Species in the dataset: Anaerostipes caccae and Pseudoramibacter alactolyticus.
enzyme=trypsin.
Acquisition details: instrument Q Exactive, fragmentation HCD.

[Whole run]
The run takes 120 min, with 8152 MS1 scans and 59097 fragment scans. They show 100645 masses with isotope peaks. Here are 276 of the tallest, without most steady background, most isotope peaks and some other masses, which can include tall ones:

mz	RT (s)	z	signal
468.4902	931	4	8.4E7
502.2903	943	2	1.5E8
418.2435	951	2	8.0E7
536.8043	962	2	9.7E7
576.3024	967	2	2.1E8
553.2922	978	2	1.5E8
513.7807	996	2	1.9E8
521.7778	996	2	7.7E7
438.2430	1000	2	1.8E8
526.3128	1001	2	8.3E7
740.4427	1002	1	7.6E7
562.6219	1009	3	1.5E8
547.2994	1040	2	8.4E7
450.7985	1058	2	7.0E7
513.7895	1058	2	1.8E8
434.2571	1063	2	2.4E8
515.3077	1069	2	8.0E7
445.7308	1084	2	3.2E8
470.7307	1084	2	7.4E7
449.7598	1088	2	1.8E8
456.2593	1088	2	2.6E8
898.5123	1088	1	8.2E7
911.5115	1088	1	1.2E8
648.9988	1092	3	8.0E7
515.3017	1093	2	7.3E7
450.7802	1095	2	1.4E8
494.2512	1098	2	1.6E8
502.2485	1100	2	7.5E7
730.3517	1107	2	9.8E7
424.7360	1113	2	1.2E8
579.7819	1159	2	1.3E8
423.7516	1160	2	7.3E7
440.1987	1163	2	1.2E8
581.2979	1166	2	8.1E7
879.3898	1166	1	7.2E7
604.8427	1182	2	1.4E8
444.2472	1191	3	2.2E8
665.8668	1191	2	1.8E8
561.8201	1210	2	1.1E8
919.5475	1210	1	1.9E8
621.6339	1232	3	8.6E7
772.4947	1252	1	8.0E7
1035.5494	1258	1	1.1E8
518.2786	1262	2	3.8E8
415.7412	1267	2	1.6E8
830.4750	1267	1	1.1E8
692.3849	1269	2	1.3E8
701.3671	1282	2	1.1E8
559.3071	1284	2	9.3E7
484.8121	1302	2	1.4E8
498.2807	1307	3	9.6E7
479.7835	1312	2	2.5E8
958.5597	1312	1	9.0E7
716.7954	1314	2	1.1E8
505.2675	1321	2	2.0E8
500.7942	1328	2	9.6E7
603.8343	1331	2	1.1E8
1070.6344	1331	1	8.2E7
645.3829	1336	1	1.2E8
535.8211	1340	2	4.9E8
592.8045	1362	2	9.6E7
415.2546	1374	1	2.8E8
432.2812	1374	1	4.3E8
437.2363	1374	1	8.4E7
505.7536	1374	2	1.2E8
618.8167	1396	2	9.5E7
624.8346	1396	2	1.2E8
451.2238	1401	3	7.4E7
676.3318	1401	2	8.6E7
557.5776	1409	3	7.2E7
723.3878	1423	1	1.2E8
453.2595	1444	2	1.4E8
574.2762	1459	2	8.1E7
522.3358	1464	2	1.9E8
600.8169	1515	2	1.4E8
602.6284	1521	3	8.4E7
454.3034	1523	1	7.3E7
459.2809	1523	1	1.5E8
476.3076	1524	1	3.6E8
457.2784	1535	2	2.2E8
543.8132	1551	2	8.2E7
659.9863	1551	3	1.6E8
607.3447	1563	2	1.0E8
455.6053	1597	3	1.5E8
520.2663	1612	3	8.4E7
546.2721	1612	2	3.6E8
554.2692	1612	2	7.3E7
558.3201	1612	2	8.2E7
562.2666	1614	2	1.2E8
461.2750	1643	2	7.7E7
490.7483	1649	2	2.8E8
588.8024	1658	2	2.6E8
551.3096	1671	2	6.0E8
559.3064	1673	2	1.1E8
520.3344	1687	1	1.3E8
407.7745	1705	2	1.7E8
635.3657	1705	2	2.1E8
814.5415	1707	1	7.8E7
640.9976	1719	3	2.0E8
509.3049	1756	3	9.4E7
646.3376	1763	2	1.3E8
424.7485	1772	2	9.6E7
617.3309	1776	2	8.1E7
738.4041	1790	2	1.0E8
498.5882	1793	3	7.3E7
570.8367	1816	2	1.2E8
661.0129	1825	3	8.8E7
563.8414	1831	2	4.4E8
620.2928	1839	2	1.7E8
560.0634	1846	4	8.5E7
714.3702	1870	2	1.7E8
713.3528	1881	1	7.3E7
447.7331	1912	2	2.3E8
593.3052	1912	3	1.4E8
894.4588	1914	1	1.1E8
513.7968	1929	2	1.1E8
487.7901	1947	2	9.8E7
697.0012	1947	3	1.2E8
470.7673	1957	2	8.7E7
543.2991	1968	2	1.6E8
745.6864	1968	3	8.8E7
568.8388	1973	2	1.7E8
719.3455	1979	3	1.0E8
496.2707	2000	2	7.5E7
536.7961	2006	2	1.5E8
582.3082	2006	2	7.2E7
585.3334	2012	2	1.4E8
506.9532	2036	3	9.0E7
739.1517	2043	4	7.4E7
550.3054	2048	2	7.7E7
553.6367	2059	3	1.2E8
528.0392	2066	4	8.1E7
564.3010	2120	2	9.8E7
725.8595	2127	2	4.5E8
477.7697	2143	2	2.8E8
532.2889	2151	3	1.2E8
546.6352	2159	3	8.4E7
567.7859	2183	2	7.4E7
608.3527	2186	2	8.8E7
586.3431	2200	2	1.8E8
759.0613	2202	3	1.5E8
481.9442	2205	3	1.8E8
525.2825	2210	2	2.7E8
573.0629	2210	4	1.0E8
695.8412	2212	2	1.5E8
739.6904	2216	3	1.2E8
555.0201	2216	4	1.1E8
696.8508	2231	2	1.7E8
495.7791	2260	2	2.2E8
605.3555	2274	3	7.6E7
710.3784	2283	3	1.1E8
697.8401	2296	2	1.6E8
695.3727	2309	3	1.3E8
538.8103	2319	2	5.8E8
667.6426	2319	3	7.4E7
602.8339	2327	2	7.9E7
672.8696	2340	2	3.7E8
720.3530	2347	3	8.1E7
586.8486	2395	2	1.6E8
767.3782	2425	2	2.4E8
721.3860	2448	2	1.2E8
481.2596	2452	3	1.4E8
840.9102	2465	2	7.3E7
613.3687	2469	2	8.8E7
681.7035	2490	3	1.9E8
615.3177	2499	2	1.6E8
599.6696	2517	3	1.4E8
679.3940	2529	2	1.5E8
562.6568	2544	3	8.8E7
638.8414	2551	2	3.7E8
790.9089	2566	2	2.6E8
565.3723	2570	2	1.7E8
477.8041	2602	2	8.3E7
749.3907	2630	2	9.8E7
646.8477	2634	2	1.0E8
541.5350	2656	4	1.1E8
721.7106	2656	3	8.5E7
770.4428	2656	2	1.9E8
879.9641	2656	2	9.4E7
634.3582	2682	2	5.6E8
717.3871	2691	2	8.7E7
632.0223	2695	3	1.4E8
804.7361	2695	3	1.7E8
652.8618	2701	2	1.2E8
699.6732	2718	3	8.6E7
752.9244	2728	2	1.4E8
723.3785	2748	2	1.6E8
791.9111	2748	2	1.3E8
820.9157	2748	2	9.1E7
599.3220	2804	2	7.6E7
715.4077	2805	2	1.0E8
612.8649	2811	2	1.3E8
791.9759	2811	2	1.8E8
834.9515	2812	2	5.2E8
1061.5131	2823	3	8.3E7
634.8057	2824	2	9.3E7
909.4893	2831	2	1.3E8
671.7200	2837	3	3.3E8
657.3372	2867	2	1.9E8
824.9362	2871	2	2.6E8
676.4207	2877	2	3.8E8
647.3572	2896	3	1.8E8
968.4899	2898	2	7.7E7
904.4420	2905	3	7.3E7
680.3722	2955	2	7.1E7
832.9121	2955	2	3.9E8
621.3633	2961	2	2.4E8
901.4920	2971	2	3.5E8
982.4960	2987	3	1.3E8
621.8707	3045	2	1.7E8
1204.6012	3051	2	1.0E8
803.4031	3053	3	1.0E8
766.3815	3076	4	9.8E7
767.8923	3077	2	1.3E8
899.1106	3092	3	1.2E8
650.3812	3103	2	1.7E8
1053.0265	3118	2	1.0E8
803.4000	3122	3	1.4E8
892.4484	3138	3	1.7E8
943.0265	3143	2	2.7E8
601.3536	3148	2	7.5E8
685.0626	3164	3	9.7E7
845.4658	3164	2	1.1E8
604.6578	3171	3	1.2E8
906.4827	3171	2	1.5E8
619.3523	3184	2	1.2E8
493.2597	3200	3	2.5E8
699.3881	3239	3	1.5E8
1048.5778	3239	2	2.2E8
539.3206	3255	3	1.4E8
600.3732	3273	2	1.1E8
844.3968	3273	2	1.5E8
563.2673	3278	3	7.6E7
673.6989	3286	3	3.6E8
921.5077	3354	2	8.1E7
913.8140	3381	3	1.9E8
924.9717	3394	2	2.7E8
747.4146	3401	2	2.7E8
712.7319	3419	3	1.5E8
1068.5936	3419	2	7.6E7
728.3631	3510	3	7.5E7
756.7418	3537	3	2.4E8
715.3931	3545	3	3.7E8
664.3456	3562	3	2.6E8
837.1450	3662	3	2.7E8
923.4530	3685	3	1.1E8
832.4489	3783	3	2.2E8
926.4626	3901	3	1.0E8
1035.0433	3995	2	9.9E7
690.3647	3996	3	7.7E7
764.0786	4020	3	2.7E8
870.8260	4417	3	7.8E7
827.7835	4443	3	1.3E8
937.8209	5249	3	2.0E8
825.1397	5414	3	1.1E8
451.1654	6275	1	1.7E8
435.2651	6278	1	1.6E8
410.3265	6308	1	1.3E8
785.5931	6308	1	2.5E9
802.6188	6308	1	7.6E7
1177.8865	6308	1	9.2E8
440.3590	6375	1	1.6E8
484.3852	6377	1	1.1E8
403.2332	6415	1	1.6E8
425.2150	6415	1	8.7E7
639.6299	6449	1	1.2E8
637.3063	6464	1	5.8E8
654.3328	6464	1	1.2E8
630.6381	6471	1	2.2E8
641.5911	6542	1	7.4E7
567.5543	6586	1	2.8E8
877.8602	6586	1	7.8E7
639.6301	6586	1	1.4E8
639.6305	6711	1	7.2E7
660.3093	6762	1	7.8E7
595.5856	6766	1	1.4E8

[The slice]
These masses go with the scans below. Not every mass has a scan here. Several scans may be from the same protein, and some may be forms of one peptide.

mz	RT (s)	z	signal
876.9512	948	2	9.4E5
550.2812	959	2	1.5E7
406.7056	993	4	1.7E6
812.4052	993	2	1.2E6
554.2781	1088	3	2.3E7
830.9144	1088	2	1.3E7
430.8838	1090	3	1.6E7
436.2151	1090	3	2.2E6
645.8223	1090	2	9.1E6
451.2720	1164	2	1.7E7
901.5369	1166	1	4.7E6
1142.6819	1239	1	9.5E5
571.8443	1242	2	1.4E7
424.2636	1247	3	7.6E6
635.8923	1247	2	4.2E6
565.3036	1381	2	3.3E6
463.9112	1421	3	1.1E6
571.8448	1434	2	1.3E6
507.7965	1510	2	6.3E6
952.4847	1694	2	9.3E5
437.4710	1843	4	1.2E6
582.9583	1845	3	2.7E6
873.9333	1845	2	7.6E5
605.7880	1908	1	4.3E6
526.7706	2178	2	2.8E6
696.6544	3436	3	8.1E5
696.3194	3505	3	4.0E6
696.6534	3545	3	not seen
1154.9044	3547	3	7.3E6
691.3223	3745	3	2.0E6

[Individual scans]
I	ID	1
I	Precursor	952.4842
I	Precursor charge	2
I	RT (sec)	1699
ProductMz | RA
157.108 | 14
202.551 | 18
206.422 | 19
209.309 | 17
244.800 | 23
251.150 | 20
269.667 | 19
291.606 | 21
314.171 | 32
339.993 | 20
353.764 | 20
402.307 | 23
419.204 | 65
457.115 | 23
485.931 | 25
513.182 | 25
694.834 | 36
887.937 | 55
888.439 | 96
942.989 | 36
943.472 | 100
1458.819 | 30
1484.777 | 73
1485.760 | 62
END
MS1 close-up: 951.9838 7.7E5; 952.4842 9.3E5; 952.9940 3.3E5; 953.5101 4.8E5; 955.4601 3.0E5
Fragment matches: {"y14": 1484.777, "b3": 419.204, "precursor-18^2": 942.989, "precursor-17^2": 943.472}
Leading candidate: RFDHNFEAVRDAVAAGK as its M+1 isotope
P(correct): 0.35
Source protein: Oxidoreductase, NAD-binding domain protein (ANACAC_02141, B0MFP2, Anaerostipes caccae), if the peptide is right

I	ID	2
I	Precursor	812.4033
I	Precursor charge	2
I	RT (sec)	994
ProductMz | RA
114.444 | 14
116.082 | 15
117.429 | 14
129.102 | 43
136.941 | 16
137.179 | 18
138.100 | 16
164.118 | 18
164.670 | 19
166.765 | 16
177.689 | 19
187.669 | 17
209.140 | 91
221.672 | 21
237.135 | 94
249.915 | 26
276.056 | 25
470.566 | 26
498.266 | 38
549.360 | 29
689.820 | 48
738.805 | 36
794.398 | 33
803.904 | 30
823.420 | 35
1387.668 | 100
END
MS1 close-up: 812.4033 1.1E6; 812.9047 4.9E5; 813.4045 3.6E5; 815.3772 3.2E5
Fragment matches: {"y4": 498.266, "y7": 823.420, "y11": 1387.668, "b2": 237.135, "b11^2": 689.820, "y1-18": 129.102, "a2": 209.140}
Leading candidate: HVFC[Carbamidomethyl]EKPIDHDVK
P(correct): 0.90
Source protein: Oxidoreductase, NAD-binding domain protein (ANACAC_02141, B0MFP2, Anaerostipes caccae)

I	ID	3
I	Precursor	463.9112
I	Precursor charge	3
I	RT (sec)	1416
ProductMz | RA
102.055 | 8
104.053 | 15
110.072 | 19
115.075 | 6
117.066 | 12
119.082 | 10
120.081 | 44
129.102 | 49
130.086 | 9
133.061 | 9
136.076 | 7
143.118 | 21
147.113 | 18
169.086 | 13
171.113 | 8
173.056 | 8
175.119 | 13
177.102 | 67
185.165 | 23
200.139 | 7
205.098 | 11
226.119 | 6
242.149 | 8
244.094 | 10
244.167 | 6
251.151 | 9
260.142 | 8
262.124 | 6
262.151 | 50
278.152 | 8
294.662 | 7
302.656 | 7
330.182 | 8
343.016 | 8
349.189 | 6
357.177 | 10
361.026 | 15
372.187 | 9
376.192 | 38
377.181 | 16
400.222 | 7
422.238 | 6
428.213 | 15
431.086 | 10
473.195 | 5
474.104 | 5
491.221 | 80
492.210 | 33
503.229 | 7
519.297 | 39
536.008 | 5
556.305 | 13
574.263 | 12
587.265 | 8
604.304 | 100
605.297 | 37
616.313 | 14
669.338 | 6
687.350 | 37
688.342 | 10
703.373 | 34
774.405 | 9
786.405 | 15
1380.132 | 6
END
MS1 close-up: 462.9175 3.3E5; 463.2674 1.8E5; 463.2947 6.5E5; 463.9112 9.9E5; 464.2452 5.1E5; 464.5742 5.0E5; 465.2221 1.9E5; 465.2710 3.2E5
Fragment matches: {"y1": 175.119, "y2": 262.151, "y3": 376.192, "y4": 491.221, "y5": 604.304, "y5^2": 302.656, "y6": 703.373, "y7": 774.405, "b2": 260.142, "b5": 503.229, "b6": 616.313, "b7": 687.350, "b8": 786.405, "b7-18": 669.338, "int GAL": 242.149, "int N[Deamidated]GA": 244.094, "int N[Deamidated]GAL": 357.177, "int KN[Deamidated]GA": 372.187, "Imm-M": 104.053}
Leading candidate: MKN[Deamidated]GALAVIDNSR
P(correct): 0.95
Source protein: Oxidoreductase, NAD-binding domain protein (ANACAC_02141, B0MFP2, Anaerostipes caccae)

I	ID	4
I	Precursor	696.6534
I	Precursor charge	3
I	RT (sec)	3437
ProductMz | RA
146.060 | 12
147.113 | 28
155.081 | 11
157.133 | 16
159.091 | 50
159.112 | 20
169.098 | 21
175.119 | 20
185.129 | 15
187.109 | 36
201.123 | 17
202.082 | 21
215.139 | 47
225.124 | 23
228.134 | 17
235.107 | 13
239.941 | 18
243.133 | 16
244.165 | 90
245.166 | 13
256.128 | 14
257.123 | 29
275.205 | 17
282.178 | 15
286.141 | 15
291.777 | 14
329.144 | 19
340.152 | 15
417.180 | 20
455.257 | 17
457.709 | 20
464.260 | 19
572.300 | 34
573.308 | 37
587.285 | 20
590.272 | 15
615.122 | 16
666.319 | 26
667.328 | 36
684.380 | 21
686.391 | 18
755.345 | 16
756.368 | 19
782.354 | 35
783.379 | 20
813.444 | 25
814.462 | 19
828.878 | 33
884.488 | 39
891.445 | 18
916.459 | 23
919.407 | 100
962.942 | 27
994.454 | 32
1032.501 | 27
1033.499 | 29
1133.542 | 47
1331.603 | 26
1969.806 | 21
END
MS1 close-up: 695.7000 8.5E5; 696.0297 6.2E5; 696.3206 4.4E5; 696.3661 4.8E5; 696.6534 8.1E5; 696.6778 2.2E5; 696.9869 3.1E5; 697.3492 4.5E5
Fragment matches: {"y1": 175.119, "y5": 667.328, "y6": 782.354, "y7": 919.407, "y8": 1032.501, "y9": 1133.542, "y17^2": 994.454, "b2": 187.109, "b2-18": 169.098, "a2": 159.112, "int SGG": 202.082, "y8 isotope": 1033.499}
Leading candidate: VSGGM[Oxidation]FLDMTIHDFDMVR as its M+1 isotope
P(correct): 0.50
Other contenders: VSGGMFLDM[Oxidation]TIHDFDMVR as its M+1 isotope [0.35]
Source protein: Oxidoreductase, NAD-binding domain protein (ANACAC_02141, B0MFP2, Anaerostipes caccae)

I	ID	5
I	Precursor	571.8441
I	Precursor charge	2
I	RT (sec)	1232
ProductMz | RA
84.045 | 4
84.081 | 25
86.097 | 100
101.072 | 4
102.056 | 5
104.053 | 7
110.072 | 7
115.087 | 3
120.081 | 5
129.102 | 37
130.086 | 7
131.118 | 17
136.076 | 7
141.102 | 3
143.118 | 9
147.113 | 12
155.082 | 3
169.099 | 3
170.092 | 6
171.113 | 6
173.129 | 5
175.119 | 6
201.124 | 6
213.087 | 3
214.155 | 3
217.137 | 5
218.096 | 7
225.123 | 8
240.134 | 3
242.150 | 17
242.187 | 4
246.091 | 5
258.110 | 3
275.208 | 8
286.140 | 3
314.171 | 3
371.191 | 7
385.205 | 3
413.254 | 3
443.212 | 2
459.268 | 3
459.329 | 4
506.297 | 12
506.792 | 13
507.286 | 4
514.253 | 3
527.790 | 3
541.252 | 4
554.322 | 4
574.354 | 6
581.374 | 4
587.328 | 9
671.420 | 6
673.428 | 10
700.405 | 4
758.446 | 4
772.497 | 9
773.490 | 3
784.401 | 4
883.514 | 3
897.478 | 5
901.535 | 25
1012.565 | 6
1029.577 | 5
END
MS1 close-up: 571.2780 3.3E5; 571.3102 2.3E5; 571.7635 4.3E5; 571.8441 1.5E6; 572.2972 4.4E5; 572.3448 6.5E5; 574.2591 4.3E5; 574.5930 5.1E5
Fragment matches: {"y1": 147.113, "y2": 275.208, "y4": 459.329, "y5": 574.354, "y6": 673.428, "y7": 772.497, "y8": 901.535, "y9": 1029.577, "b2": 242.150, "b3": 371.191, "y1-18": 129.102, "y1-17": 130.086, "y8-18": 883.514, "y9-17": 1012.565, "y9-18^2": 506.297, "y9-17^2": 506.792, "b2-17": 225.123, "a2": 214.155, "int LK": 242.187, "int QE": 258.110, "int VDA": 286.140, "int VVD": 314.171, "int VVDA": 385.205, "int EVVD": 443.212, "Imm-E-18": 84.045, "Imm-K-17": 84.081, "Imm-L/I": 86.097, "Imm-Q": 101.072, "Imm-E": 102.056}
Leading candidate: IQEVVDALKK
P(correct): 0.99
Source protein: Oxidoreductase, NAD-binding domain protein (ANACAC_02141, B0MFP2, Anaerostipes caccae)

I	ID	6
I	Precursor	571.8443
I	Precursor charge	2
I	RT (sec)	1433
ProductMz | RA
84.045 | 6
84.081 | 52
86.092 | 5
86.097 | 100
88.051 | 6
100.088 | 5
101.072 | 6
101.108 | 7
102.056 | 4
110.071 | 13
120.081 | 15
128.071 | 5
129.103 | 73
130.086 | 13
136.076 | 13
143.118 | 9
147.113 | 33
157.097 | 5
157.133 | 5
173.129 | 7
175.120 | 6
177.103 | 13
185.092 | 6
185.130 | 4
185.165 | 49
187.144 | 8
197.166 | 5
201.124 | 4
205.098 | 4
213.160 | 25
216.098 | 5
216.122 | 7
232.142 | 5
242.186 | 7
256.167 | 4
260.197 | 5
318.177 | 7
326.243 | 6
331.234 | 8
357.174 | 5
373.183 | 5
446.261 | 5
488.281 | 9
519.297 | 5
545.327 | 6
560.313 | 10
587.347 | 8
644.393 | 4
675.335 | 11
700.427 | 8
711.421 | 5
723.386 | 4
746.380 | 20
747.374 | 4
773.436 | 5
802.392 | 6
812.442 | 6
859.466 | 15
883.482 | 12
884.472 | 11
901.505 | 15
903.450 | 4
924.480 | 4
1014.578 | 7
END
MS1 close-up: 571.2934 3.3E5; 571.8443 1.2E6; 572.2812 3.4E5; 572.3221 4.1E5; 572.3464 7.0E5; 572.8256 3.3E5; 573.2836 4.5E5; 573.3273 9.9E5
Fragment matches: {"y1": 147.113, "y2": 260.197, "y3": 331.234, "y4": 446.261, "y5": 545.327, "y6": 644.393, "y7": 773.436, "y8": 901.505, "y9": 1014.578, "b2": 242.186, "b7": 812.442, "b8": 883.482, "y1-18": 129.103, "y1-17": 130.086, "y8-17": 884.472, "a1": 101.108, "int QEV": 357.174, "Imm-E-18": 84.045, "Imm-K-17": 84.081, "Imm-L/I": 86.097, "Imm-Q": 101.072, "Imm-E": 102.056}
Leading candidate: KIQEVVDALK
P(correct): 0.99
Source protein: Oxidoreductase, NAD-binding domain protein (ANACAC_02141, B0MFP2, Anaerostipes caccae)
Probably co-isolated: AGSEVIVGIGGGK/2 at m/z 572.32, with b3 216.098, y4 318.177, y6 488.281, y7 587.347

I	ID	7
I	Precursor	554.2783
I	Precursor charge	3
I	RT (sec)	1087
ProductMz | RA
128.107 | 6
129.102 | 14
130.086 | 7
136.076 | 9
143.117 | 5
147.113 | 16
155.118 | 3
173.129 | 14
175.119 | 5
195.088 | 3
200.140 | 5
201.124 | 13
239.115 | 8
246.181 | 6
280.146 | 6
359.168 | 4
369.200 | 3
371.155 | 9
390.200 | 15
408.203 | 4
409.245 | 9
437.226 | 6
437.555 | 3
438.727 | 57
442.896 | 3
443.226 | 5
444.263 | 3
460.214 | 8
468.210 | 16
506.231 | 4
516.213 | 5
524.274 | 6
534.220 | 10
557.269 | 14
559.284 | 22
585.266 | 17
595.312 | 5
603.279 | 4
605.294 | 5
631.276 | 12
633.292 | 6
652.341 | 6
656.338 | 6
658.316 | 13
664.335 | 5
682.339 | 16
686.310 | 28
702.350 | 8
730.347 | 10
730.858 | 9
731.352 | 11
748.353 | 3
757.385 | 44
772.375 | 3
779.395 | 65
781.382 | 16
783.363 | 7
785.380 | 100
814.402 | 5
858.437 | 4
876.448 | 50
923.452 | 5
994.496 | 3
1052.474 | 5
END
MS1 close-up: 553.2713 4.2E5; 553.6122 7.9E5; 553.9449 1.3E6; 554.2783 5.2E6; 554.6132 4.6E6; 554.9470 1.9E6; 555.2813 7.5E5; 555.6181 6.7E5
Fragment matches: {"y1": 147.113, "y2": 246.181, "y3": 409.245, "y4": 524.274, "y5": 595.312, "y6": 682.339, "y7": 779.395, "y7^2": 390.200, "y8": 876.448, "y8^2": 438.727, "y13^2": 730.858, "y14^2": 781.382, "b2": 201.124, "b5": 559.284, "b5^2": 280.146, "b6": 656.338, "b7": 785.380, "y1-18": 129.102, "y1-17": 130.086, "y6-18": 664.335, "y8-18": 858.437, "y14-18^2": 772.375, "a2": 173.129, "a7": 757.385, "int SRD": 359.168, "int PSAD": 371.155, "int TSRD": 460.214, "int PPSAD": 468.210, "int PSADY": 534.220, "int PPSADY": 631.276, "int PSADYV": 633.292, "Imm-Y": 136.076}
Leading candidate: VTSRDPEPPSADYVK
P(correct): 0.99
Source protein: Oxidoreductase, NAD-binding domain protein (ANACAC_02141, B0MFP2, Anaerostipes caccae)

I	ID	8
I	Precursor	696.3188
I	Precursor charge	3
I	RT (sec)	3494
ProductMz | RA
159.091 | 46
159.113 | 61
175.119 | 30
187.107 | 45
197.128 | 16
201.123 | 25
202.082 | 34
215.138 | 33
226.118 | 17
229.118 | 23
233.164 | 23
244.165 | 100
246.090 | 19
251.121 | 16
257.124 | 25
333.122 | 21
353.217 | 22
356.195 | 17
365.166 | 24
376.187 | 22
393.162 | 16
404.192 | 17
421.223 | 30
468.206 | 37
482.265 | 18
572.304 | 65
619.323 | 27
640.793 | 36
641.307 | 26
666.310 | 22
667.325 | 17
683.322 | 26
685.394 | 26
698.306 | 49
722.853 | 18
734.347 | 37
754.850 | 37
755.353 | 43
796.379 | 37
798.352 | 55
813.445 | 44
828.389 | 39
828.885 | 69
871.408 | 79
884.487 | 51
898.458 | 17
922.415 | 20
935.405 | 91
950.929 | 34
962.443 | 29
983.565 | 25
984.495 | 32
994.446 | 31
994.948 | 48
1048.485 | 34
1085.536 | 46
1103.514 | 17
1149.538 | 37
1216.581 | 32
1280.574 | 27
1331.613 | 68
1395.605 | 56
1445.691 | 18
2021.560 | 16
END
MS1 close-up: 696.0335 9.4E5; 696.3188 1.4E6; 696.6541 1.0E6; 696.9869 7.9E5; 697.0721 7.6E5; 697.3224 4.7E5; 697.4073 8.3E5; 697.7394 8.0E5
Fragment matches: {"y1": 175.119, "y3": 421.223, "y5": 683.322, "y6": 798.352, "y7": 935.405, "y7^2": 468.206, "y8": 1048.485, "y9": 1149.538, "y10": 1280.574, "y10^2": 640.793, "y11": 1395.605, "y11^2": 698.306, "y12^2": 754.850, "y13^2": 828.389, "y15^2": 922.415, "y16^2": 950.929, "y17^2": 994.446, "b2": 187.107, "y3-17": 404.192, "y5-64": 619.323, "y6-64": 734.347, "y7-64": 871.408, "y8-64": 984.495, "y9-64": 1085.536, "y10-64": 1216.581, "y11-64": 1331.613, "y11-64^2": 666.310, "y12-64^2": 722.853, "y13-64^2": 796.379, "y17-64^2": 962.443, "b3-18": 226.118, "a2": 159.113, "int SGG": 202.082, "int GGM": 246.090, "int SGGM": 333.122, "int FLD": 376.187, "int GGMF": 393.162, "y12^2 isotope": 755.353, "y13^2 isotope": 828.885, "y17^2 isotope": 994.948}
Leading candidate: VSGGMFLDMTIHDFDM[Oxidation]VR
P(correct): 0.99
Source protein: Oxidoreductase, NAD-binding domain protein (ANACAC_02141, B0MFP2, Anaerostipes caccae)

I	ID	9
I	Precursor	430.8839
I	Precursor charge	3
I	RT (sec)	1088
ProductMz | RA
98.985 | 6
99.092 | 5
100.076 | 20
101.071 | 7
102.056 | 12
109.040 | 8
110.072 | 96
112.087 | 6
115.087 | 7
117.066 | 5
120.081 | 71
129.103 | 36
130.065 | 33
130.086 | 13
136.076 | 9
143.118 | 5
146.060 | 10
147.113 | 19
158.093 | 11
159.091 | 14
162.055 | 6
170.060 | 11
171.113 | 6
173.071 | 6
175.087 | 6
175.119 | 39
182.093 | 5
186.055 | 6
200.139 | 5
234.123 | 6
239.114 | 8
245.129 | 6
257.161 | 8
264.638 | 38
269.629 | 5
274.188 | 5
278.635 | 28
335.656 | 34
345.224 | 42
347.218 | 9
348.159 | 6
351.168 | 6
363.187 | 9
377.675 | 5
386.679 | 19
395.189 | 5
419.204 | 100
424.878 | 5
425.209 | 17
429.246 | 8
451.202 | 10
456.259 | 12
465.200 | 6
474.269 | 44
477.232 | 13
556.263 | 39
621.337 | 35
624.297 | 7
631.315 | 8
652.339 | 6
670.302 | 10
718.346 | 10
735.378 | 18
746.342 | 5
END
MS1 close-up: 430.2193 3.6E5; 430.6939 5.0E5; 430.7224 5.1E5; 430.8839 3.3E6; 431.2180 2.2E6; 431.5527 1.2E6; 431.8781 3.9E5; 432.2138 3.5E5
Fragment matches: {"y1": 175.119, "y2": 274.188, "y3": 345.224, "y4": 474.269, "y5": 621.337, "y6": 735.378, "b3": 419.204, "b4": 556.263, "b4^2": 278.635, "b5": 670.302, "b5^2": 335.656, "y1-17": 158.093, "y2-17": 257.161, "y4-18": 456.259, "y6-17": 718.346, "b4-18^2": 269.629, "b7-17^2": 465.200, "precursor-18^3": 424.878, "precursor-17^3": 425.209, "int AV-28": 143.118, "int AV": 171.113, "int FEA": 348.159, "Imm-E": 102.056, "Imm-H": 110.072, "Imm-R-17": 112.087, "Imm-F": 120.081}
Leading candidate: RFDHNFEAVR
P(correct): 0.99
Source protein: Oxidoreductase, NAD-binding domain protein (ANACAC_02141, B0MFP2, Anaerostipes caccae)

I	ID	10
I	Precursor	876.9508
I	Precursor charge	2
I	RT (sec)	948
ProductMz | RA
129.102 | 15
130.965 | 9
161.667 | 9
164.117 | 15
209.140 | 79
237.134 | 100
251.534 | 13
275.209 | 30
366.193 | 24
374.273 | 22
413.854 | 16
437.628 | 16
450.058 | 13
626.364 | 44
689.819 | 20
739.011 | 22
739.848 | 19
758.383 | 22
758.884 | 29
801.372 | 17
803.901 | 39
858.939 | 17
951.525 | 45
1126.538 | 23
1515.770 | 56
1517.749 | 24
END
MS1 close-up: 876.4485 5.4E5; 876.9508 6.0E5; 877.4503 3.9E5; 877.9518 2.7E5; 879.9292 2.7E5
Fragment matches: {"y2": 275.209, "y3": 374.273, "y5": 626.364, "y8": 951.525, "y12": 1515.770, "y12^2": 758.383, "b2": 237.134, "b6": 801.372, "b9": 1126.538, "b11^2": 689.819, "y1-18": 129.102, "b3-18": 366.193, "a2": 209.140, "y12^2 isotope": 758.884}
Leading candidate: HVFC[Carbamidomethyl]EKPIDHDVKK as its M+1 isotope
P(correct): 0.90
Source protein: Oxidoreductase, NAD-binding domain protein (ANACAC_02141, B0MFP2, Anaerostipes caccae)

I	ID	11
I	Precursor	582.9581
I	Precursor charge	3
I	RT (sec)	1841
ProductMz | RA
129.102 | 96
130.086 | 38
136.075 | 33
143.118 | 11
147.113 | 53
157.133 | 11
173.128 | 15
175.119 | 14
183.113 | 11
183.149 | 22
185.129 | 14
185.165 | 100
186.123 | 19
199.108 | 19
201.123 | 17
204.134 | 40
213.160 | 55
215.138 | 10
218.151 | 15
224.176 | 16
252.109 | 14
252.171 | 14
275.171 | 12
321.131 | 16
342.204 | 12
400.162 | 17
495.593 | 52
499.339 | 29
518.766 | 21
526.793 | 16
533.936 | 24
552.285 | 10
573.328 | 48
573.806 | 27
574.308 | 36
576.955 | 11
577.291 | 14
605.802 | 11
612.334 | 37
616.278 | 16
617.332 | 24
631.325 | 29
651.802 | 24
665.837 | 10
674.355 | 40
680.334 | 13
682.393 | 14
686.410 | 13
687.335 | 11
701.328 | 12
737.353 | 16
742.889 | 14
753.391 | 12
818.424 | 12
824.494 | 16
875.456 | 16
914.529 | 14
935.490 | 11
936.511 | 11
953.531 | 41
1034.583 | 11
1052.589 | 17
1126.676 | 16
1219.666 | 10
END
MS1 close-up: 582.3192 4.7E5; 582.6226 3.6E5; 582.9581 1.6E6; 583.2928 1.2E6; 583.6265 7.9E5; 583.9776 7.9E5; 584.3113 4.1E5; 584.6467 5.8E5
Fragment matches: {"y1": 147.113, "y2": 204.134, "y3": 275.171, "y12^2": 617.332, "y13^2": 674.355, "y14^2": 742.889, "y14^3": 495.593, "y15^3": 533.936, "b3": 400.162, "b10^2": 616.278, "b11^2": 651.802, "b12^2": 701.328, "y1-18": 129.102, "y1-17": 130.086, "y2-18": 186.123, "y13-17^2": 665.837, "precursor-18^3": 576.955, "precursor-18^3 isotope": 577.291}
Leading candidate: FDHNFEAVRDAVAAGK
P(correct): 0.99
Source protein: Oxidoreductase, NAD-binding domain protein (ANACAC_02141, B0MFP2, Anaerostipes caccae)

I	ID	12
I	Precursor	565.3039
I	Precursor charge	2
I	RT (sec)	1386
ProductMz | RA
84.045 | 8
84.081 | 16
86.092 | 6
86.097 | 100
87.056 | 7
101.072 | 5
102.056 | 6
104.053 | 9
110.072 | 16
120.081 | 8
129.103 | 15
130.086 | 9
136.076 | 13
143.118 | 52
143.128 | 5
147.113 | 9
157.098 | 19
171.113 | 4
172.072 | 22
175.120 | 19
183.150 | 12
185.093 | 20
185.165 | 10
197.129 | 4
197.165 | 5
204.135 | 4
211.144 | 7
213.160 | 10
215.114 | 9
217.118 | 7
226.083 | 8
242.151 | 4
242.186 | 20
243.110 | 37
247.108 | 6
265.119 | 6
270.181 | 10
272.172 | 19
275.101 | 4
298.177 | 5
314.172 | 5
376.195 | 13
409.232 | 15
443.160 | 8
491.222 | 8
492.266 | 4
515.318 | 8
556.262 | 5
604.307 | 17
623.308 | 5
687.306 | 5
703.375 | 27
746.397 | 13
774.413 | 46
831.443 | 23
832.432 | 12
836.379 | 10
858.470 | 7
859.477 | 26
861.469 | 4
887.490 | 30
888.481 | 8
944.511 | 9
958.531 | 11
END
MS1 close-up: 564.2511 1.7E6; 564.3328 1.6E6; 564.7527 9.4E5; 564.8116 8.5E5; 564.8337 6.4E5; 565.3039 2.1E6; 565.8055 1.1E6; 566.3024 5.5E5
Relative to scan 3, this peptide measures about 260.12 Da lighter. Recurring here: scan 3's y1, y3, y4, y5, y6 and y7. Moved by the same mass: scan 3's b5 to 243.110 (b3 here).
Fragment matches: {"y1": 175.120, "y3": 376.195, "y4": 491.222, "y5": 604.307, "y6": 703.375, "y7": 774.413, "y8": 887.490, "y9": 958.531, "b2": 172.072, "b3": 243.110, "b3-17": 226.083, "a1": 87.056, "a3": 215.114, "int AV-28": 143.118, "int AV": 171.113, "int VI-28": 185.165, "int VI": 213.160, "int GAL": 242.151, "Imm-L/I": 86.097}
Leading candidate: NGALAVIDNSR
P(correct): 0.99
Source protein: Oxidoreductase, NAD-binding domain protein (ANACAC_02141, B0MFP2, Anaerostipes caccae)

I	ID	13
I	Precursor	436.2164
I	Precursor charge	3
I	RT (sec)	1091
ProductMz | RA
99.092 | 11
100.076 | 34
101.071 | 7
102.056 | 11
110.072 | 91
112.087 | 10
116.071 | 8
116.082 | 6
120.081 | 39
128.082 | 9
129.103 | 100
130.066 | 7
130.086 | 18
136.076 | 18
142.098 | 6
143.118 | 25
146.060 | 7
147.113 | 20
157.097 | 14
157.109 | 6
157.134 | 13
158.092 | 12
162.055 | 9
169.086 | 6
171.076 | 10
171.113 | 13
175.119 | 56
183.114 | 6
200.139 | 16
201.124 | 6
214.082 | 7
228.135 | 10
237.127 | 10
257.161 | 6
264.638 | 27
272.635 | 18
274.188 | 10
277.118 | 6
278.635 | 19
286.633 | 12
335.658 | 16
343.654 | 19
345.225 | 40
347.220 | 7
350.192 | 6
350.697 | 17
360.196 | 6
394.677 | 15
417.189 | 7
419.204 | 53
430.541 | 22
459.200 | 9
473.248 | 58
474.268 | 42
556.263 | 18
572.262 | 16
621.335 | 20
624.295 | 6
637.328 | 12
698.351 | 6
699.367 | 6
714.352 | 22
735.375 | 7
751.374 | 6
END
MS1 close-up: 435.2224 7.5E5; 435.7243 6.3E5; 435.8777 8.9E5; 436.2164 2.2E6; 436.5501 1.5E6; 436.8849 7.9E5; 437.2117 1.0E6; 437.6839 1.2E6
Relative to scan 9, this peptide measures about 16.00 Da heavier. Shared peaks include scan 9's b3, y1, y2, y3, y4, y5 and y6. Shifted by that mass, divided by the ion's charge: scan 9's b4 to 572.262, b4^2 to 286.633, b5^2 to 343.654.
Fragment matches: {"y1": 175.119, "y2": 274.188, "y3": 345.225, "y4": 474.268, "y5": 621.335, "y6": 735.375, "b3": 419.204, "b4": 572.262, "b4^2": 286.633, "b5^2": 343.654, "b6^2": 417.189, "y1-18": 157.109, "y1-17": 158.092, "y2-17": 257.161, "precursor-17^3": 430.541, "Imm-E": 102.056, "Imm-H": 110.072, "Imm-R-17": 112.087, "Imm-F": 120.081}
Leading candidate: RFDH[Oxidation]NFEAVR
P(correct): 0.65
Source protein: Oxidoreductase, NAD-binding domain protein (ANACAC_02141, B0MFP2, Anaerostipes caccae), if the peptide is right

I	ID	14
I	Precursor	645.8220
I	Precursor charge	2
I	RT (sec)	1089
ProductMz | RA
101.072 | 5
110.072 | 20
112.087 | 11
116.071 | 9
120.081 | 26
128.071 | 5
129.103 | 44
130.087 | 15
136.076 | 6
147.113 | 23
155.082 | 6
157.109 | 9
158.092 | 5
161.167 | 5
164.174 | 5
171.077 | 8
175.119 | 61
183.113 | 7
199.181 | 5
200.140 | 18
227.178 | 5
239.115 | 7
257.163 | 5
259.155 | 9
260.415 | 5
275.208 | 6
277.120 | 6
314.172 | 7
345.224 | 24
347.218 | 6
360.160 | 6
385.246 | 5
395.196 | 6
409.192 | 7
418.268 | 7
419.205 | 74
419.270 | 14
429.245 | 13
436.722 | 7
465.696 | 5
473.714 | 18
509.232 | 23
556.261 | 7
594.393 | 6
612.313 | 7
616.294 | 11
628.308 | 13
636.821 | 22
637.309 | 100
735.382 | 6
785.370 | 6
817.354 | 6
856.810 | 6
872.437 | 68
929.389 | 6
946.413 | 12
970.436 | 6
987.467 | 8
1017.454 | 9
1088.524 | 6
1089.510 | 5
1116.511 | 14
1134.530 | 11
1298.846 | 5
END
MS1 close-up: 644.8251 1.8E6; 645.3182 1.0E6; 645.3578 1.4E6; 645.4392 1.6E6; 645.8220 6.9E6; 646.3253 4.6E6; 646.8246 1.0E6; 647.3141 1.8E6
Same neutral mass as scan 9, at another charge and at about the same time. The peaks in common include that scan's b3, b4, y1, y3 and y6.
Fragment matches: {"y1": 175.119, "y3": 345.224, "y6": 735.382, "y7": 872.437, "y7^2": 436.722, "y8": 987.467, "y9": 1134.530, "b3": 419.205, "b4": 556.261, "b6^2": 409.192, "b7": 946.413, "b7^2": 473.714, "b8": 1017.454, "b8^2": 509.232, "b9": 1116.511, "y1-18": 157.109, "y1-17": 158.092, "y2-17": 257.163, "y8-17": 970.436, "b7-17": 929.389, "a9": 1088.524, "precursor-18^2": 636.821, "precursor-17^2": 637.309, "int FE": 277.120, "Imm-H": 110.072, "Imm-R-17": 112.087, "Imm-F": 120.081}
Leading candidate: RFDHNFEAVR
P(correct): 0.99
Source protein: Oxidoreductase, NAD-binding domain protein (ANACAC_02141, B0MFP2, Anaerostipes caccae)

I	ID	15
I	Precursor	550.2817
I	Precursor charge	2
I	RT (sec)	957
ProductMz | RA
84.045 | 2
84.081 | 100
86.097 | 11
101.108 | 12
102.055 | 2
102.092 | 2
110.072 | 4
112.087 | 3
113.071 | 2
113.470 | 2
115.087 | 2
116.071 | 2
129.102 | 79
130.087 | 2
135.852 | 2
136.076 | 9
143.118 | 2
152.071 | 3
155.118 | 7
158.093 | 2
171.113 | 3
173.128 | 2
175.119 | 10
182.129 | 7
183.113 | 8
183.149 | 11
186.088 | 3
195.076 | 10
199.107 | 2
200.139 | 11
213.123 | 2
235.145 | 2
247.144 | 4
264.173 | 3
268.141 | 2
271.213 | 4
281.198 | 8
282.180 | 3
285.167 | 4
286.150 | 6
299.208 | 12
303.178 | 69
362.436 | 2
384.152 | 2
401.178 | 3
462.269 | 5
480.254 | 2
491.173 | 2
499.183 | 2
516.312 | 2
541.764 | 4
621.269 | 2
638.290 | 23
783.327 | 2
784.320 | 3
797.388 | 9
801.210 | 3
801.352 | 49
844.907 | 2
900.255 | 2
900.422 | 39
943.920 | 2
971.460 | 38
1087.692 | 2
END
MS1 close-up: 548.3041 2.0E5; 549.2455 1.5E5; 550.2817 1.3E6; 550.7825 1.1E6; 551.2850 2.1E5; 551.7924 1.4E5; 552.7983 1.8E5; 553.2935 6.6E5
Fragment matches: {"y1": 175.119, "y2": 303.178, "y5": 638.290, "y6": 801.352, "y6^2": 401.178, "y7": 900.422, "y8": 971.460, "b2": 200.139, "b3": 299.208, "b4": 462.269, "b7": 797.388, "y1-17": 158.093, "y2-18": 285.167, "y2-17": 286.150, "y5-17": 621.269, "y6-17": 784.320, "b2-18": 182.129, "b2-17": 183.113, "b3-18": 281.198, "b3-17": 282.180, "a1": 101.108, "a3": 271.213, "precursor-17^2": 541.764, "int AV-28": 143.118, "int AV": 171.113, "int YGYD": 499.183, "Imm-Q-17": 84.045, "Imm-K-17": 84.081, "Imm-R-17": 112.087, "Imm-Y": 136.076}
Leading candidate: KAVYGYDQR
P(correct): 0.99
Source protein: Oxidoreductase, NAD-binding domain protein (ANACAC_02141, B0MFP2, Anaerostipes caccae)

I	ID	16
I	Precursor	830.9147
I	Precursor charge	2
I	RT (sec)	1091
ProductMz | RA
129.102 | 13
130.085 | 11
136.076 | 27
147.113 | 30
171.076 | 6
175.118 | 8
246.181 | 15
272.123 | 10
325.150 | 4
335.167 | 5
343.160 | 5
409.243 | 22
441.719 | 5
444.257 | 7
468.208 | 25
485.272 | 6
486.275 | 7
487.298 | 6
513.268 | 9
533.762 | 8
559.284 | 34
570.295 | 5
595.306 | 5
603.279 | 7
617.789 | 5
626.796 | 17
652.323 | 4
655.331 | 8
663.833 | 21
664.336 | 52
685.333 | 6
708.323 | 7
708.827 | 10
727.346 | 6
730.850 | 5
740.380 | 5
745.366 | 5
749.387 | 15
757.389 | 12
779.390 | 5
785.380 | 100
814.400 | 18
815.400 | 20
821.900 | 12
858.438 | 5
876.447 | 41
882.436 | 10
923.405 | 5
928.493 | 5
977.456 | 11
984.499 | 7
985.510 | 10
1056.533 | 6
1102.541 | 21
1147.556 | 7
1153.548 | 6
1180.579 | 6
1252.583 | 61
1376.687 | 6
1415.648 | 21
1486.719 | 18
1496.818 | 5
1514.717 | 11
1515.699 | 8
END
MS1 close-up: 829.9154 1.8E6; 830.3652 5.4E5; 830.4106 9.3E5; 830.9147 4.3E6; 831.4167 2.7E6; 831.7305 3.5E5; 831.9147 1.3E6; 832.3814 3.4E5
Same neutral mass as scan 7, at another charge and at about the same time. Shared peaks include scan 7's b7, y1, y2, y3, y5, y7, y8 and y13^2.
Fragment matches: {"y1": 147.113, "y2": 246.181, "y3": 409.243, "y5": 595.306, "y7": 779.390, "y8": 876.447, "y10": 1102.541, "y13^2": 730.850, "b4": 444.257, "b5": 559.284, "b7": 785.380, "b8": 882.436, "b8^2": 441.719, "b10^2": 533.762, "b12": 1252.583, "b12^2": 626.796, "b13": 1415.648, "b13^2": 708.323, "b14": 1514.717, "y1-18": 129.102, "y1-17": 130.085, "y6-18": 664.336, "y8-18": 858.438, "b12-18^2": 617.789, "a7": 757.389, "a14": 1486.719, "precursor-18^2": 821.900, "int PPSAD": 468.208, "Imm-Y": 136.076, "b13^2 isotope": 708.827}
Leading candidate: VTSRDPEPPSADYVK
P(correct): 0.99
Source protein: Oxidoreductase, NAD-binding domain protein (ANACAC_02141, B0MFP2, Anaerostipes caccae)

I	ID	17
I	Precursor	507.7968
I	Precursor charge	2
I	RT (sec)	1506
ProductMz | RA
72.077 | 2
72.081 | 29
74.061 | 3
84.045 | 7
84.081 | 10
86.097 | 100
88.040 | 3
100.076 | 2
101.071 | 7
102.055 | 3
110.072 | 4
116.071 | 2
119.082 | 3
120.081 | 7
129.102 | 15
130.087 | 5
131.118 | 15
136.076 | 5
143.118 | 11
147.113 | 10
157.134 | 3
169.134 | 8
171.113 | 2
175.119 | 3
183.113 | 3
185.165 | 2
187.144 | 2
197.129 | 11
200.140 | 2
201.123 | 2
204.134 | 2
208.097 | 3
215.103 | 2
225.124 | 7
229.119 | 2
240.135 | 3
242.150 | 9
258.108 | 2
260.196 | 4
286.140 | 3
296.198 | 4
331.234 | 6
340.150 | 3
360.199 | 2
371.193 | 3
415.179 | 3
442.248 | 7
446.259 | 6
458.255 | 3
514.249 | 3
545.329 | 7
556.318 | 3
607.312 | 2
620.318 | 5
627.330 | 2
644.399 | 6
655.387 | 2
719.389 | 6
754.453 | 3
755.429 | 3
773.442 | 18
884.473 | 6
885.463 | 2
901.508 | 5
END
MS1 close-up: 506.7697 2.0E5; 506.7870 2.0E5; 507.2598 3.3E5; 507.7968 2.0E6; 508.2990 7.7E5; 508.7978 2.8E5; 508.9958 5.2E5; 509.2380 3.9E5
Against scan 5, the neutral mass is about 128.09 Da lighter. The peaks in common include scan 5's b2, b3 and y1. Shifted by that mass: scan 5's y4 to 331.234 (y3 here), y5 to 446.259 (y4 here), y6 to 545.329 (y5 here), y7 to 644.399 (y6 here), y8 to 773.442 (y7 here).
Fragment matches: {"y1": 147.113, "y2": 260.196, "y3": 331.234, "y4": 446.259, "y5": 545.329, "y6": 644.399, "y7": 773.442, "y8": 901.508, "b2": 242.150, "b3": 371.193, "y1-18": 129.102, "y1-17": 130.087, "y7-18": 755.429, "y8-17": 884.473, "y8-18^2": 442.248, "b2-17": 225.124, "int EV-28": 201.123, "int VD": 215.103, "int EV": 229.119, "int QE": 258.108, "int VDA": 286.140, "Imm-V": 72.081, "Imm-E-18": 84.045, "Imm-K-17": 84.081, "Imm-L/I": 86.097, "Imm-D": 88.040, "Imm-Q": 101.071, "Imm-E": 102.055}
Leading candidate: IQEVVDALK
P(correct): 0.99
Source protein: Oxidoreductase, NAD-binding domain protein (ANACAC_02141, B0MFP2, Anaerostipes caccae)

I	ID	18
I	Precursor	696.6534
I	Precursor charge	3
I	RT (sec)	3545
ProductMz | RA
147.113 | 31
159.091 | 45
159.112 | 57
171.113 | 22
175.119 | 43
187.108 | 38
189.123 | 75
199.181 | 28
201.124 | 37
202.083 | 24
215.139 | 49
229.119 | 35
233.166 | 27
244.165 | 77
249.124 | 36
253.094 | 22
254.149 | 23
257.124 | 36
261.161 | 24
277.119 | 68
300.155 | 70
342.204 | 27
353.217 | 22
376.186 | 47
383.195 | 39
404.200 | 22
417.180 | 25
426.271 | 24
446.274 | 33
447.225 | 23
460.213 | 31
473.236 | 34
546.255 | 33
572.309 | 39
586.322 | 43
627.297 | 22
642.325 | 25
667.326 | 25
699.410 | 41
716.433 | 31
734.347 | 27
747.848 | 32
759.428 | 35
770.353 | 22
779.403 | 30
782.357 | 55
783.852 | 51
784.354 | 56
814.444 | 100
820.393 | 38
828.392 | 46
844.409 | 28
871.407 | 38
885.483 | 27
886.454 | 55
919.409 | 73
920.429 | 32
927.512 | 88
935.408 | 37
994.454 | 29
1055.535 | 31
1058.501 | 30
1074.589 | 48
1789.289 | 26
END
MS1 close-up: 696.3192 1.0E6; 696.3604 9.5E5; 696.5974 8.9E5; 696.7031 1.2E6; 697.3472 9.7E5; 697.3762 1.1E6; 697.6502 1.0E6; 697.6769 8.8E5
Fragment matches: {"y1": 175.119, "y5": 667.326, "y6": 782.357, "y7": 919.409, "y7^2": 460.213, "y13^2": 828.392, "y17^2": 994.454, "b2": 187.108, "b14^2": 784.354, "a2": 159.112}
Leading candidate: VSGGMFLDM[Oxidation]TIHDFDMVR as its M+1 isotope
P(correct): 0.60
Other contenders: VSGGM[Oxidation]FLDMTIHDFDMVR as its M+1 isotope [0.25]
Source protein: Oxidoreductase, NAD-binding domain protein (ANACAC_02141, B0MFP2, Anaerostipes caccae)

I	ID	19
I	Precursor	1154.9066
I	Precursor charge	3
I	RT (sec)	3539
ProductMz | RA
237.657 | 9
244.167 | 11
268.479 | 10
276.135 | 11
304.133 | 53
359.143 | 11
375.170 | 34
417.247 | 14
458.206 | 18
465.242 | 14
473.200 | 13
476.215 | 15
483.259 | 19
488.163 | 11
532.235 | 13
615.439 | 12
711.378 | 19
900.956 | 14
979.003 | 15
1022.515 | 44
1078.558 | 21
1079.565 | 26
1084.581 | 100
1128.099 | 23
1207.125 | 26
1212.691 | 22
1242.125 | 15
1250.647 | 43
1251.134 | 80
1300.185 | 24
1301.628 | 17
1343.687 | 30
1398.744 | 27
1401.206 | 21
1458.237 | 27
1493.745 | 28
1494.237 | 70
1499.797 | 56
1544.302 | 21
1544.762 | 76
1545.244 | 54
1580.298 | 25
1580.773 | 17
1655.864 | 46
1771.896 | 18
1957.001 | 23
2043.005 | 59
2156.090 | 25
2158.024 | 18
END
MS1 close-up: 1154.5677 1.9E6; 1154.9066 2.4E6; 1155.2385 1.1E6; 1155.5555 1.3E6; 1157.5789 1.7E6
Fragment matches: {"y3": 417.247, "y5": 711.378, "y8": 1084.581, "y9": 1212.691, "y11": 1398.744, "y12": 1499.797, "y14": 1655.864, "y18": 2043.005, "y19": 2156.090, "y19^2": 1078.558, "y20^2": 1128.099, "y22^2": 1207.125, "y23^2": 1250.647, "y24^2": 1300.185, "y25^2": 1343.687, "y26^2": 1401.206, "y27^2": 1458.237, "y28^2": 1493.745, "b3": 304.133, "b4": 375.170, "b5": 476.215, "y23-17^2": 1242.125, "b5-18": 458.206, "b6-64": 483.259, "a3": 276.135, "y28^2 isotope": 1494.237}
Leading candidate: GM[Oxidation]VATANDSVSSAVISNADGVTGEKPLYFFLER as its M+1 isotope
P(correct): 0.80
Other contenders: GM[Oxidation]VATAN[Deamidated]DSVSSAVISNADGVTGEKPLYFFLER [0.15]
Source protein: Oxidoreductase, NAD-binding domain protein (ANACAC_02141, B0MFP2, Anaerostipes caccae)

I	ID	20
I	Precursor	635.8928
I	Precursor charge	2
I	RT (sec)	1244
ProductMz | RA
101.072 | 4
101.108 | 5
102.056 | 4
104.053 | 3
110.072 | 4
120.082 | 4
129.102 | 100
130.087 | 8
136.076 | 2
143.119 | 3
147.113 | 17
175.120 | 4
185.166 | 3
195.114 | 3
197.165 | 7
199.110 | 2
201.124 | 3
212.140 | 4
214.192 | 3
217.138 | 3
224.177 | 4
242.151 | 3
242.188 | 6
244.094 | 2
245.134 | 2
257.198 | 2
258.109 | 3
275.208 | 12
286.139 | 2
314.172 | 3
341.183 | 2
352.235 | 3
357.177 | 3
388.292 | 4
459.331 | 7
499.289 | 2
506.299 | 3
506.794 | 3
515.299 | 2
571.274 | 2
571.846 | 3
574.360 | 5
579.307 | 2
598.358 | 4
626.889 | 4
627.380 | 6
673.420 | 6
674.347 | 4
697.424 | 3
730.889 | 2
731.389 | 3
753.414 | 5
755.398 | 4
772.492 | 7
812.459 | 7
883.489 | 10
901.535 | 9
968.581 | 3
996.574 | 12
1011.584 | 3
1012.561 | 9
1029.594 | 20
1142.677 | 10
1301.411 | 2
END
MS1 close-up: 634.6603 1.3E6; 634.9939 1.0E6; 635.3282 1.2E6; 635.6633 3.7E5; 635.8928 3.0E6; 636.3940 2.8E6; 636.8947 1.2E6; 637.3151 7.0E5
Against scan 6, this peptide measures about 128.10 Da heavier. Shared peaks include that scan's b2, b7, b8 and y1. Moved by the same mass: scan 6's y2 to 388.292 (y3 here), y3 to 459.331 (y4 here), y4 to 574.360 (y5 here), y5 to 673.420 (y6 here), y6 to 772.492 (y7 here).
Fragment matches: {"y1": 147.113, "y2": 275.208, "y3": 388.292, "y4": 459.331, "y5": 574.360, "y6": 673.420, "y7": 772.492, "y8": 901.535, "y9": 1029.594, "y9^2": 515.299, "y10": 1142.677, "y10^2": 571.846, "b2": 242.188, "b4": 499.289, "b5": 598.358, "b6": 697.424, "b7": 812.459, "b8": 883.489, "b9": 996.574, "y1-18": 129.102, "y1-17": 130.087, "y2-18": 257.198, "y9-18": 1011.584, "y9-17": 1012.561, "y9-18^2": 506.299, "y9-17^2": 506.794, "b2-18": 224.177, "b3-18": 352.235, "a1": 101.108, "a2": 214.192, "a9": 968.581, "precursor-18^2": 626.889, "precursor-17^2": 627.380, "int IQ": 242.151, "int QE": 258.109, "int VDA": 286.139, "int VVD": 314.172, "int QEV": 357.177, "Imm-Q": 101.072, "Imm-E": 102.056}
Leading candidate: KIQEVVDALKK
P(correct): 0.99
Source protein: Oxidoreductase, NAD-binding domain protein (ANACAC_02141, B0MFP2, Anaerostipes caccae)

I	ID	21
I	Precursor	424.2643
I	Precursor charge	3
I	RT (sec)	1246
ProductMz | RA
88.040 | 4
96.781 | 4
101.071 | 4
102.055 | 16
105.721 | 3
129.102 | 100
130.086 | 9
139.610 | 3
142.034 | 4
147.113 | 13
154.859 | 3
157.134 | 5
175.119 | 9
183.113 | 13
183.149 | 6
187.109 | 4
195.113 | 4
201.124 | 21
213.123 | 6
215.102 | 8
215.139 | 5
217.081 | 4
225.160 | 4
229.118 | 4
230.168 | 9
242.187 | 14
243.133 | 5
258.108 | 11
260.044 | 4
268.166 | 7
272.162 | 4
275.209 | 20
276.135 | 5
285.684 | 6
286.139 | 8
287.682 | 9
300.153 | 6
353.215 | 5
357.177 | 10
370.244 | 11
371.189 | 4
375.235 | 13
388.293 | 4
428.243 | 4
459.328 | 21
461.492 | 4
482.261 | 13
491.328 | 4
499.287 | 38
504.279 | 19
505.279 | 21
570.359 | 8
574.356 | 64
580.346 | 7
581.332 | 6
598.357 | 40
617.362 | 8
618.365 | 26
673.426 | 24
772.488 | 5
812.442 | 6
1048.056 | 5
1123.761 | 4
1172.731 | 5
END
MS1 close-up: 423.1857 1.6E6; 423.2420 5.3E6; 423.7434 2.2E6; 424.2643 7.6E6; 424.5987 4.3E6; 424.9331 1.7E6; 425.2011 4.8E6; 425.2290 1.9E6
The same neutral mass as scan 20, in a different charge state and at about the same time. The peaks in common include scan 20's b5, y1, y2, y3, y4, y5, y6 and y7.
Fragment matches: {"y1": 147.113, "y2": 275.209, "y3": 388.293, "y4": 459.328, "y4^2": 230.168, "y5": 574.356, "y5^2": 287.682, "y6": 673.426, "y7": 772.488, "b2": 242.187, "b3": 370.244, "b4": 499.287, "b5": 598.357, "y1-18": 129.102, "y1-17": 130.086, "b2-17": 225.160, "b3-17": 353.215, "b4-17": 482.261, "b5-18": 580.346, "b5-17": 581.332, "a5": 570.359, "int VD-28": 187.109, "int EV-28": 201.124, "int VD": 215.102, "int EV": 229.118, "int QE": 258.108, "int VDA": 286.139, "int DAL": 300.153, "int QEV": 357.177, "Imm-D": 88.040, "Imm-Q": 101.071, "Imm-E": 102.055}
Leading candidate: KIQEVVDALKK
P(correct): 0.99
Source protein: Oxidoreductase, NAD-binding domain protein (ANACAC_02141, B0MFP2, Anaerostipes caccae)

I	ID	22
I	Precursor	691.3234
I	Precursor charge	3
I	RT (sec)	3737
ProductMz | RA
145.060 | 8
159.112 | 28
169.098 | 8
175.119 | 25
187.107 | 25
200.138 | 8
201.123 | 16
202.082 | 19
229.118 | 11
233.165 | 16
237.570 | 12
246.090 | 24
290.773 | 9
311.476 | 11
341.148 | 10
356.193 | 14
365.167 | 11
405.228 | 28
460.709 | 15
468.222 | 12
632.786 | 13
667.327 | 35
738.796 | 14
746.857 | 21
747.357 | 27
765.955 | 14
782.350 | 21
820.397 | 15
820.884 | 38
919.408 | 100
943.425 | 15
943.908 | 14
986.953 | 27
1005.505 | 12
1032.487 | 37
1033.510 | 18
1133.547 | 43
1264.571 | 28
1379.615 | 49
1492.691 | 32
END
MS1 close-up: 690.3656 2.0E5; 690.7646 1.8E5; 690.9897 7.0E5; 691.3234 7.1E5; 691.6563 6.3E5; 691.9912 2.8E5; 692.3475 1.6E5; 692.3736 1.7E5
Fragment matches: {"y1": 175.119, "y3": 405.228, "y5": 667.327, "y6": 782.350, "y7": 919.408, "y8": 1032.487, "y9": 1133.547, "y10": 1264.571, "y10^2": 632.786, "y11": 1379.615, "y12": 1492.691, "y12^2": 746.857, "y13^2": 820.397, "b2": 187.107, "b2-18": 169.098, "a2": 159.112, "int SG": 145.060, "int LD-28": 201.123, "int SGG": 202.082, "int LD": 229.118, "int GGM": 246.090, "y12^2 isotope": 747.357}
Leading candidate: VSGGMFLDMTIHDFDMVR as its M+1 isotope
P(correct): 0.99
Source protein: Oxidoreductase, NAD-binding domain protein (ANACAC_02141, B0MFP2, Anaerostipes caccae)

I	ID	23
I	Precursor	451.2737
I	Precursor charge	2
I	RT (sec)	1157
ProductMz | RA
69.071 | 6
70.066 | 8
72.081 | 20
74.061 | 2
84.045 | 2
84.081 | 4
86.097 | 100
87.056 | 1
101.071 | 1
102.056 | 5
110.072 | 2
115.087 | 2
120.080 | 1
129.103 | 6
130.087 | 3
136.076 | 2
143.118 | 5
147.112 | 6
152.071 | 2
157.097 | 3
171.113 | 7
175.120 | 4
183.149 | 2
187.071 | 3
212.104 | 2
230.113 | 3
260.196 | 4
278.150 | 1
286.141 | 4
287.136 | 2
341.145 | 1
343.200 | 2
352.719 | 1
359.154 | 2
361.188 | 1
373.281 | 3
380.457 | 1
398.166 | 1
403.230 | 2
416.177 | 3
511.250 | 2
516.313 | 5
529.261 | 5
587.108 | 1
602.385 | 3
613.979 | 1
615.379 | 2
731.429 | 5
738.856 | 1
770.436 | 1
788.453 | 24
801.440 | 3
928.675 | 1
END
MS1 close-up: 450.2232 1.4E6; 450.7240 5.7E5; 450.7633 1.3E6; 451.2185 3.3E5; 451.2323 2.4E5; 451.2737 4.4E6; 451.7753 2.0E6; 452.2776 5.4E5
Fragment matches: {"y1": 147.112, "y2": 260.196, "y3": 373.281, "y5": 602.385, "y6": 731.429, "y7": 788.453, "b2": 171.113, "b5": 529.261, "y1-18": 129.103, "y1-17": 130.087, "y7-18": 770.436, "b5-18": 511.250, "a2": 143.118, "int GE": 187.071, "int TQ-18": 212.104, "int TQ": 230.113, "int ETQ-18": 341.145, "int ETQ": 359.154, "int GETQ": 416.177, "Imm-T": 74.061, "Imm-E-18": 84.045, "Imm-K-17": 84.081, "Imm-L/I": 86.097, "Imm-Q": 101.071, "Imm-E": 102.056}
Leading candidate: IGETQIIK
P(correct): 0.99
Source protein: Oxidoreductase, NAD-binding domain protein (ANACAC_02141, B0MFP2, Anaerostipes caccae)

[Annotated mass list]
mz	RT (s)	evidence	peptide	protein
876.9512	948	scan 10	HVFC[Carbamidomethyl]EKPIDHDVKK as its M+1 isotope	Oxidoreductase, NAD-binding domain protein (B0MFP2)
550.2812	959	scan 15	KAVYGYDQR	Oxidoreductase, NAD-binding domain protein (B0MFP2)
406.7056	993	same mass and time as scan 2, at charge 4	HVFC[Carbamidomethyl]EKPIDHDVK	Oxidoreductase, NAD-binding domain protein (B0MFP2)
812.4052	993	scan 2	HVFC[Carbamidomethyl]EKPIDHDVK	Oxidoreductase, NAD-binding domain protein (B0MFP2)
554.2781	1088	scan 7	VTSRDPEPPSADYVK	Oxidoreductase, NAD-binding domain protein (B0MFP2)
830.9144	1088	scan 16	VTSRDPEPPSADYVK	Oxidoreductase, NAD-binding domain protein (B0MFP2)
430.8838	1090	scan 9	RFDHNFEAVR	Oxidoreductase, NAD-binding domain protein (B0MFP2)
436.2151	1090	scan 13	RFDH[Oxidation]NFEAVR (uncertain)	Oxidoreductase, NAD-binding domain protein (B0MFP2), if the peptide is right
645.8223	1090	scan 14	RFDHNFEAVR	Oxidoreductase, NAD-binding domain protein (B0MFP2)
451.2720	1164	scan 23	IGETQIIK	Oxidoreductase, NAD-binding domain protein (B0MFP2)
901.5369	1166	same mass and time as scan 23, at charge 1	IGETQIIK	Oxidoreductase, NAD-binding domain protein (B0MFP2)
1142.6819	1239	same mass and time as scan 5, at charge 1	IQEVVDALKK	Oxidoreductase, NAD-binding domain protein (B0MFP2)
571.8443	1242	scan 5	IQEVVDALKK	Oxidoreductase, NAD-binding domain protein (B0MFP2)
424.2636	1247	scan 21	KIQEVVDALKK	Oxidoreductase, NAD-binding domain protein (B0MFP2)
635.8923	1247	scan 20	KIQEVVDALKK	Oxidoreductase, NAD-binding domain protein (B0MFP2)
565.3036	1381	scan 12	NGALAVIDNSR	Oxidoreductase, NAD-binding domain protein (B0MFP2)
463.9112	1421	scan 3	MKN[Deamidated]GALAVIDNSR	Oxidoreductase, NAD-binding domain protein (B0MFP2)
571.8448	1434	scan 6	KIQEVVDALK	Oxidoreductase, NAD-binding domain protein (B0MFP2)
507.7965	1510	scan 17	IQEVVDALK	Oxidoreductase, NAD-binding domain protein (B0MFP2)
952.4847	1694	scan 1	RFDHNFEAVRDAVAAGK as its M+1 isotope (only a guess)	Oxidoreductase, NAD-binding domain protein (B0MFP2), if the peptide is right
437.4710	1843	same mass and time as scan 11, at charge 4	FDHNFEAVRDAVAAGK	Oxidoreductase, NAD-binding domain protein (B0MFP2)
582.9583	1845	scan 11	FDHNFEAVRDAVAAGK	Oxidoreductase, NAD-binding domain protein (B0MFP2)
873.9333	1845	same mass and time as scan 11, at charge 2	FDHNFEAVRDAVAAGK	Oxidoreductase, NAD-binding domain protein (B0MFP2)
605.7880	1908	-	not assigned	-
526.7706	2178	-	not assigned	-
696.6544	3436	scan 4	VSGGM[Oxidation]FLDMTIHDFDMVR as its M+1 isotope (site uncertain)	Oxidoreductase, NAD-binding domain protein (B0MFP2)
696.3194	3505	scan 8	VSGGMFLDMTIHDFDM[Oxidation]VR	Oxidoreductase, NAD-binding domain protein (B0MFP2)
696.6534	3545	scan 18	VSGGMFLDM[Oxidation]TIHDFDMVR as its M+1 isotope (site uncertain)	Oxidoreductase, NAD-binding domain protein (B0MFP2)
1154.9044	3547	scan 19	GM[Oxidation]VATANDSVSSAVISNADGVTGEKPLYFFLER as its M+1 isotope (uncertain)	Oxidoreductase, NAD-binding domain protein (B0MFP2)
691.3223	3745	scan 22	VSGGMFLDMTIHDFDMVR as its M+1 isotope	Oxidoreductase, NAD-binding domain protein (B0MFP2)

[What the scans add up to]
- Scans 2, 3, 4, 5, 6, 7, 8, 9, 10, 11, 12, 14, 15, 16, 17, 18, 19, 20, 21, 22 and 23: 15 peptides of Oxidoreductase, NAD-binding domain protein (ANACAC_02141, B0MFP2, Anaerostipes caccae). These scans cover residues 91-114, 126-183, 220-241 and 249-281 of its 337 residues. Scans 1 and 13 may belong here too.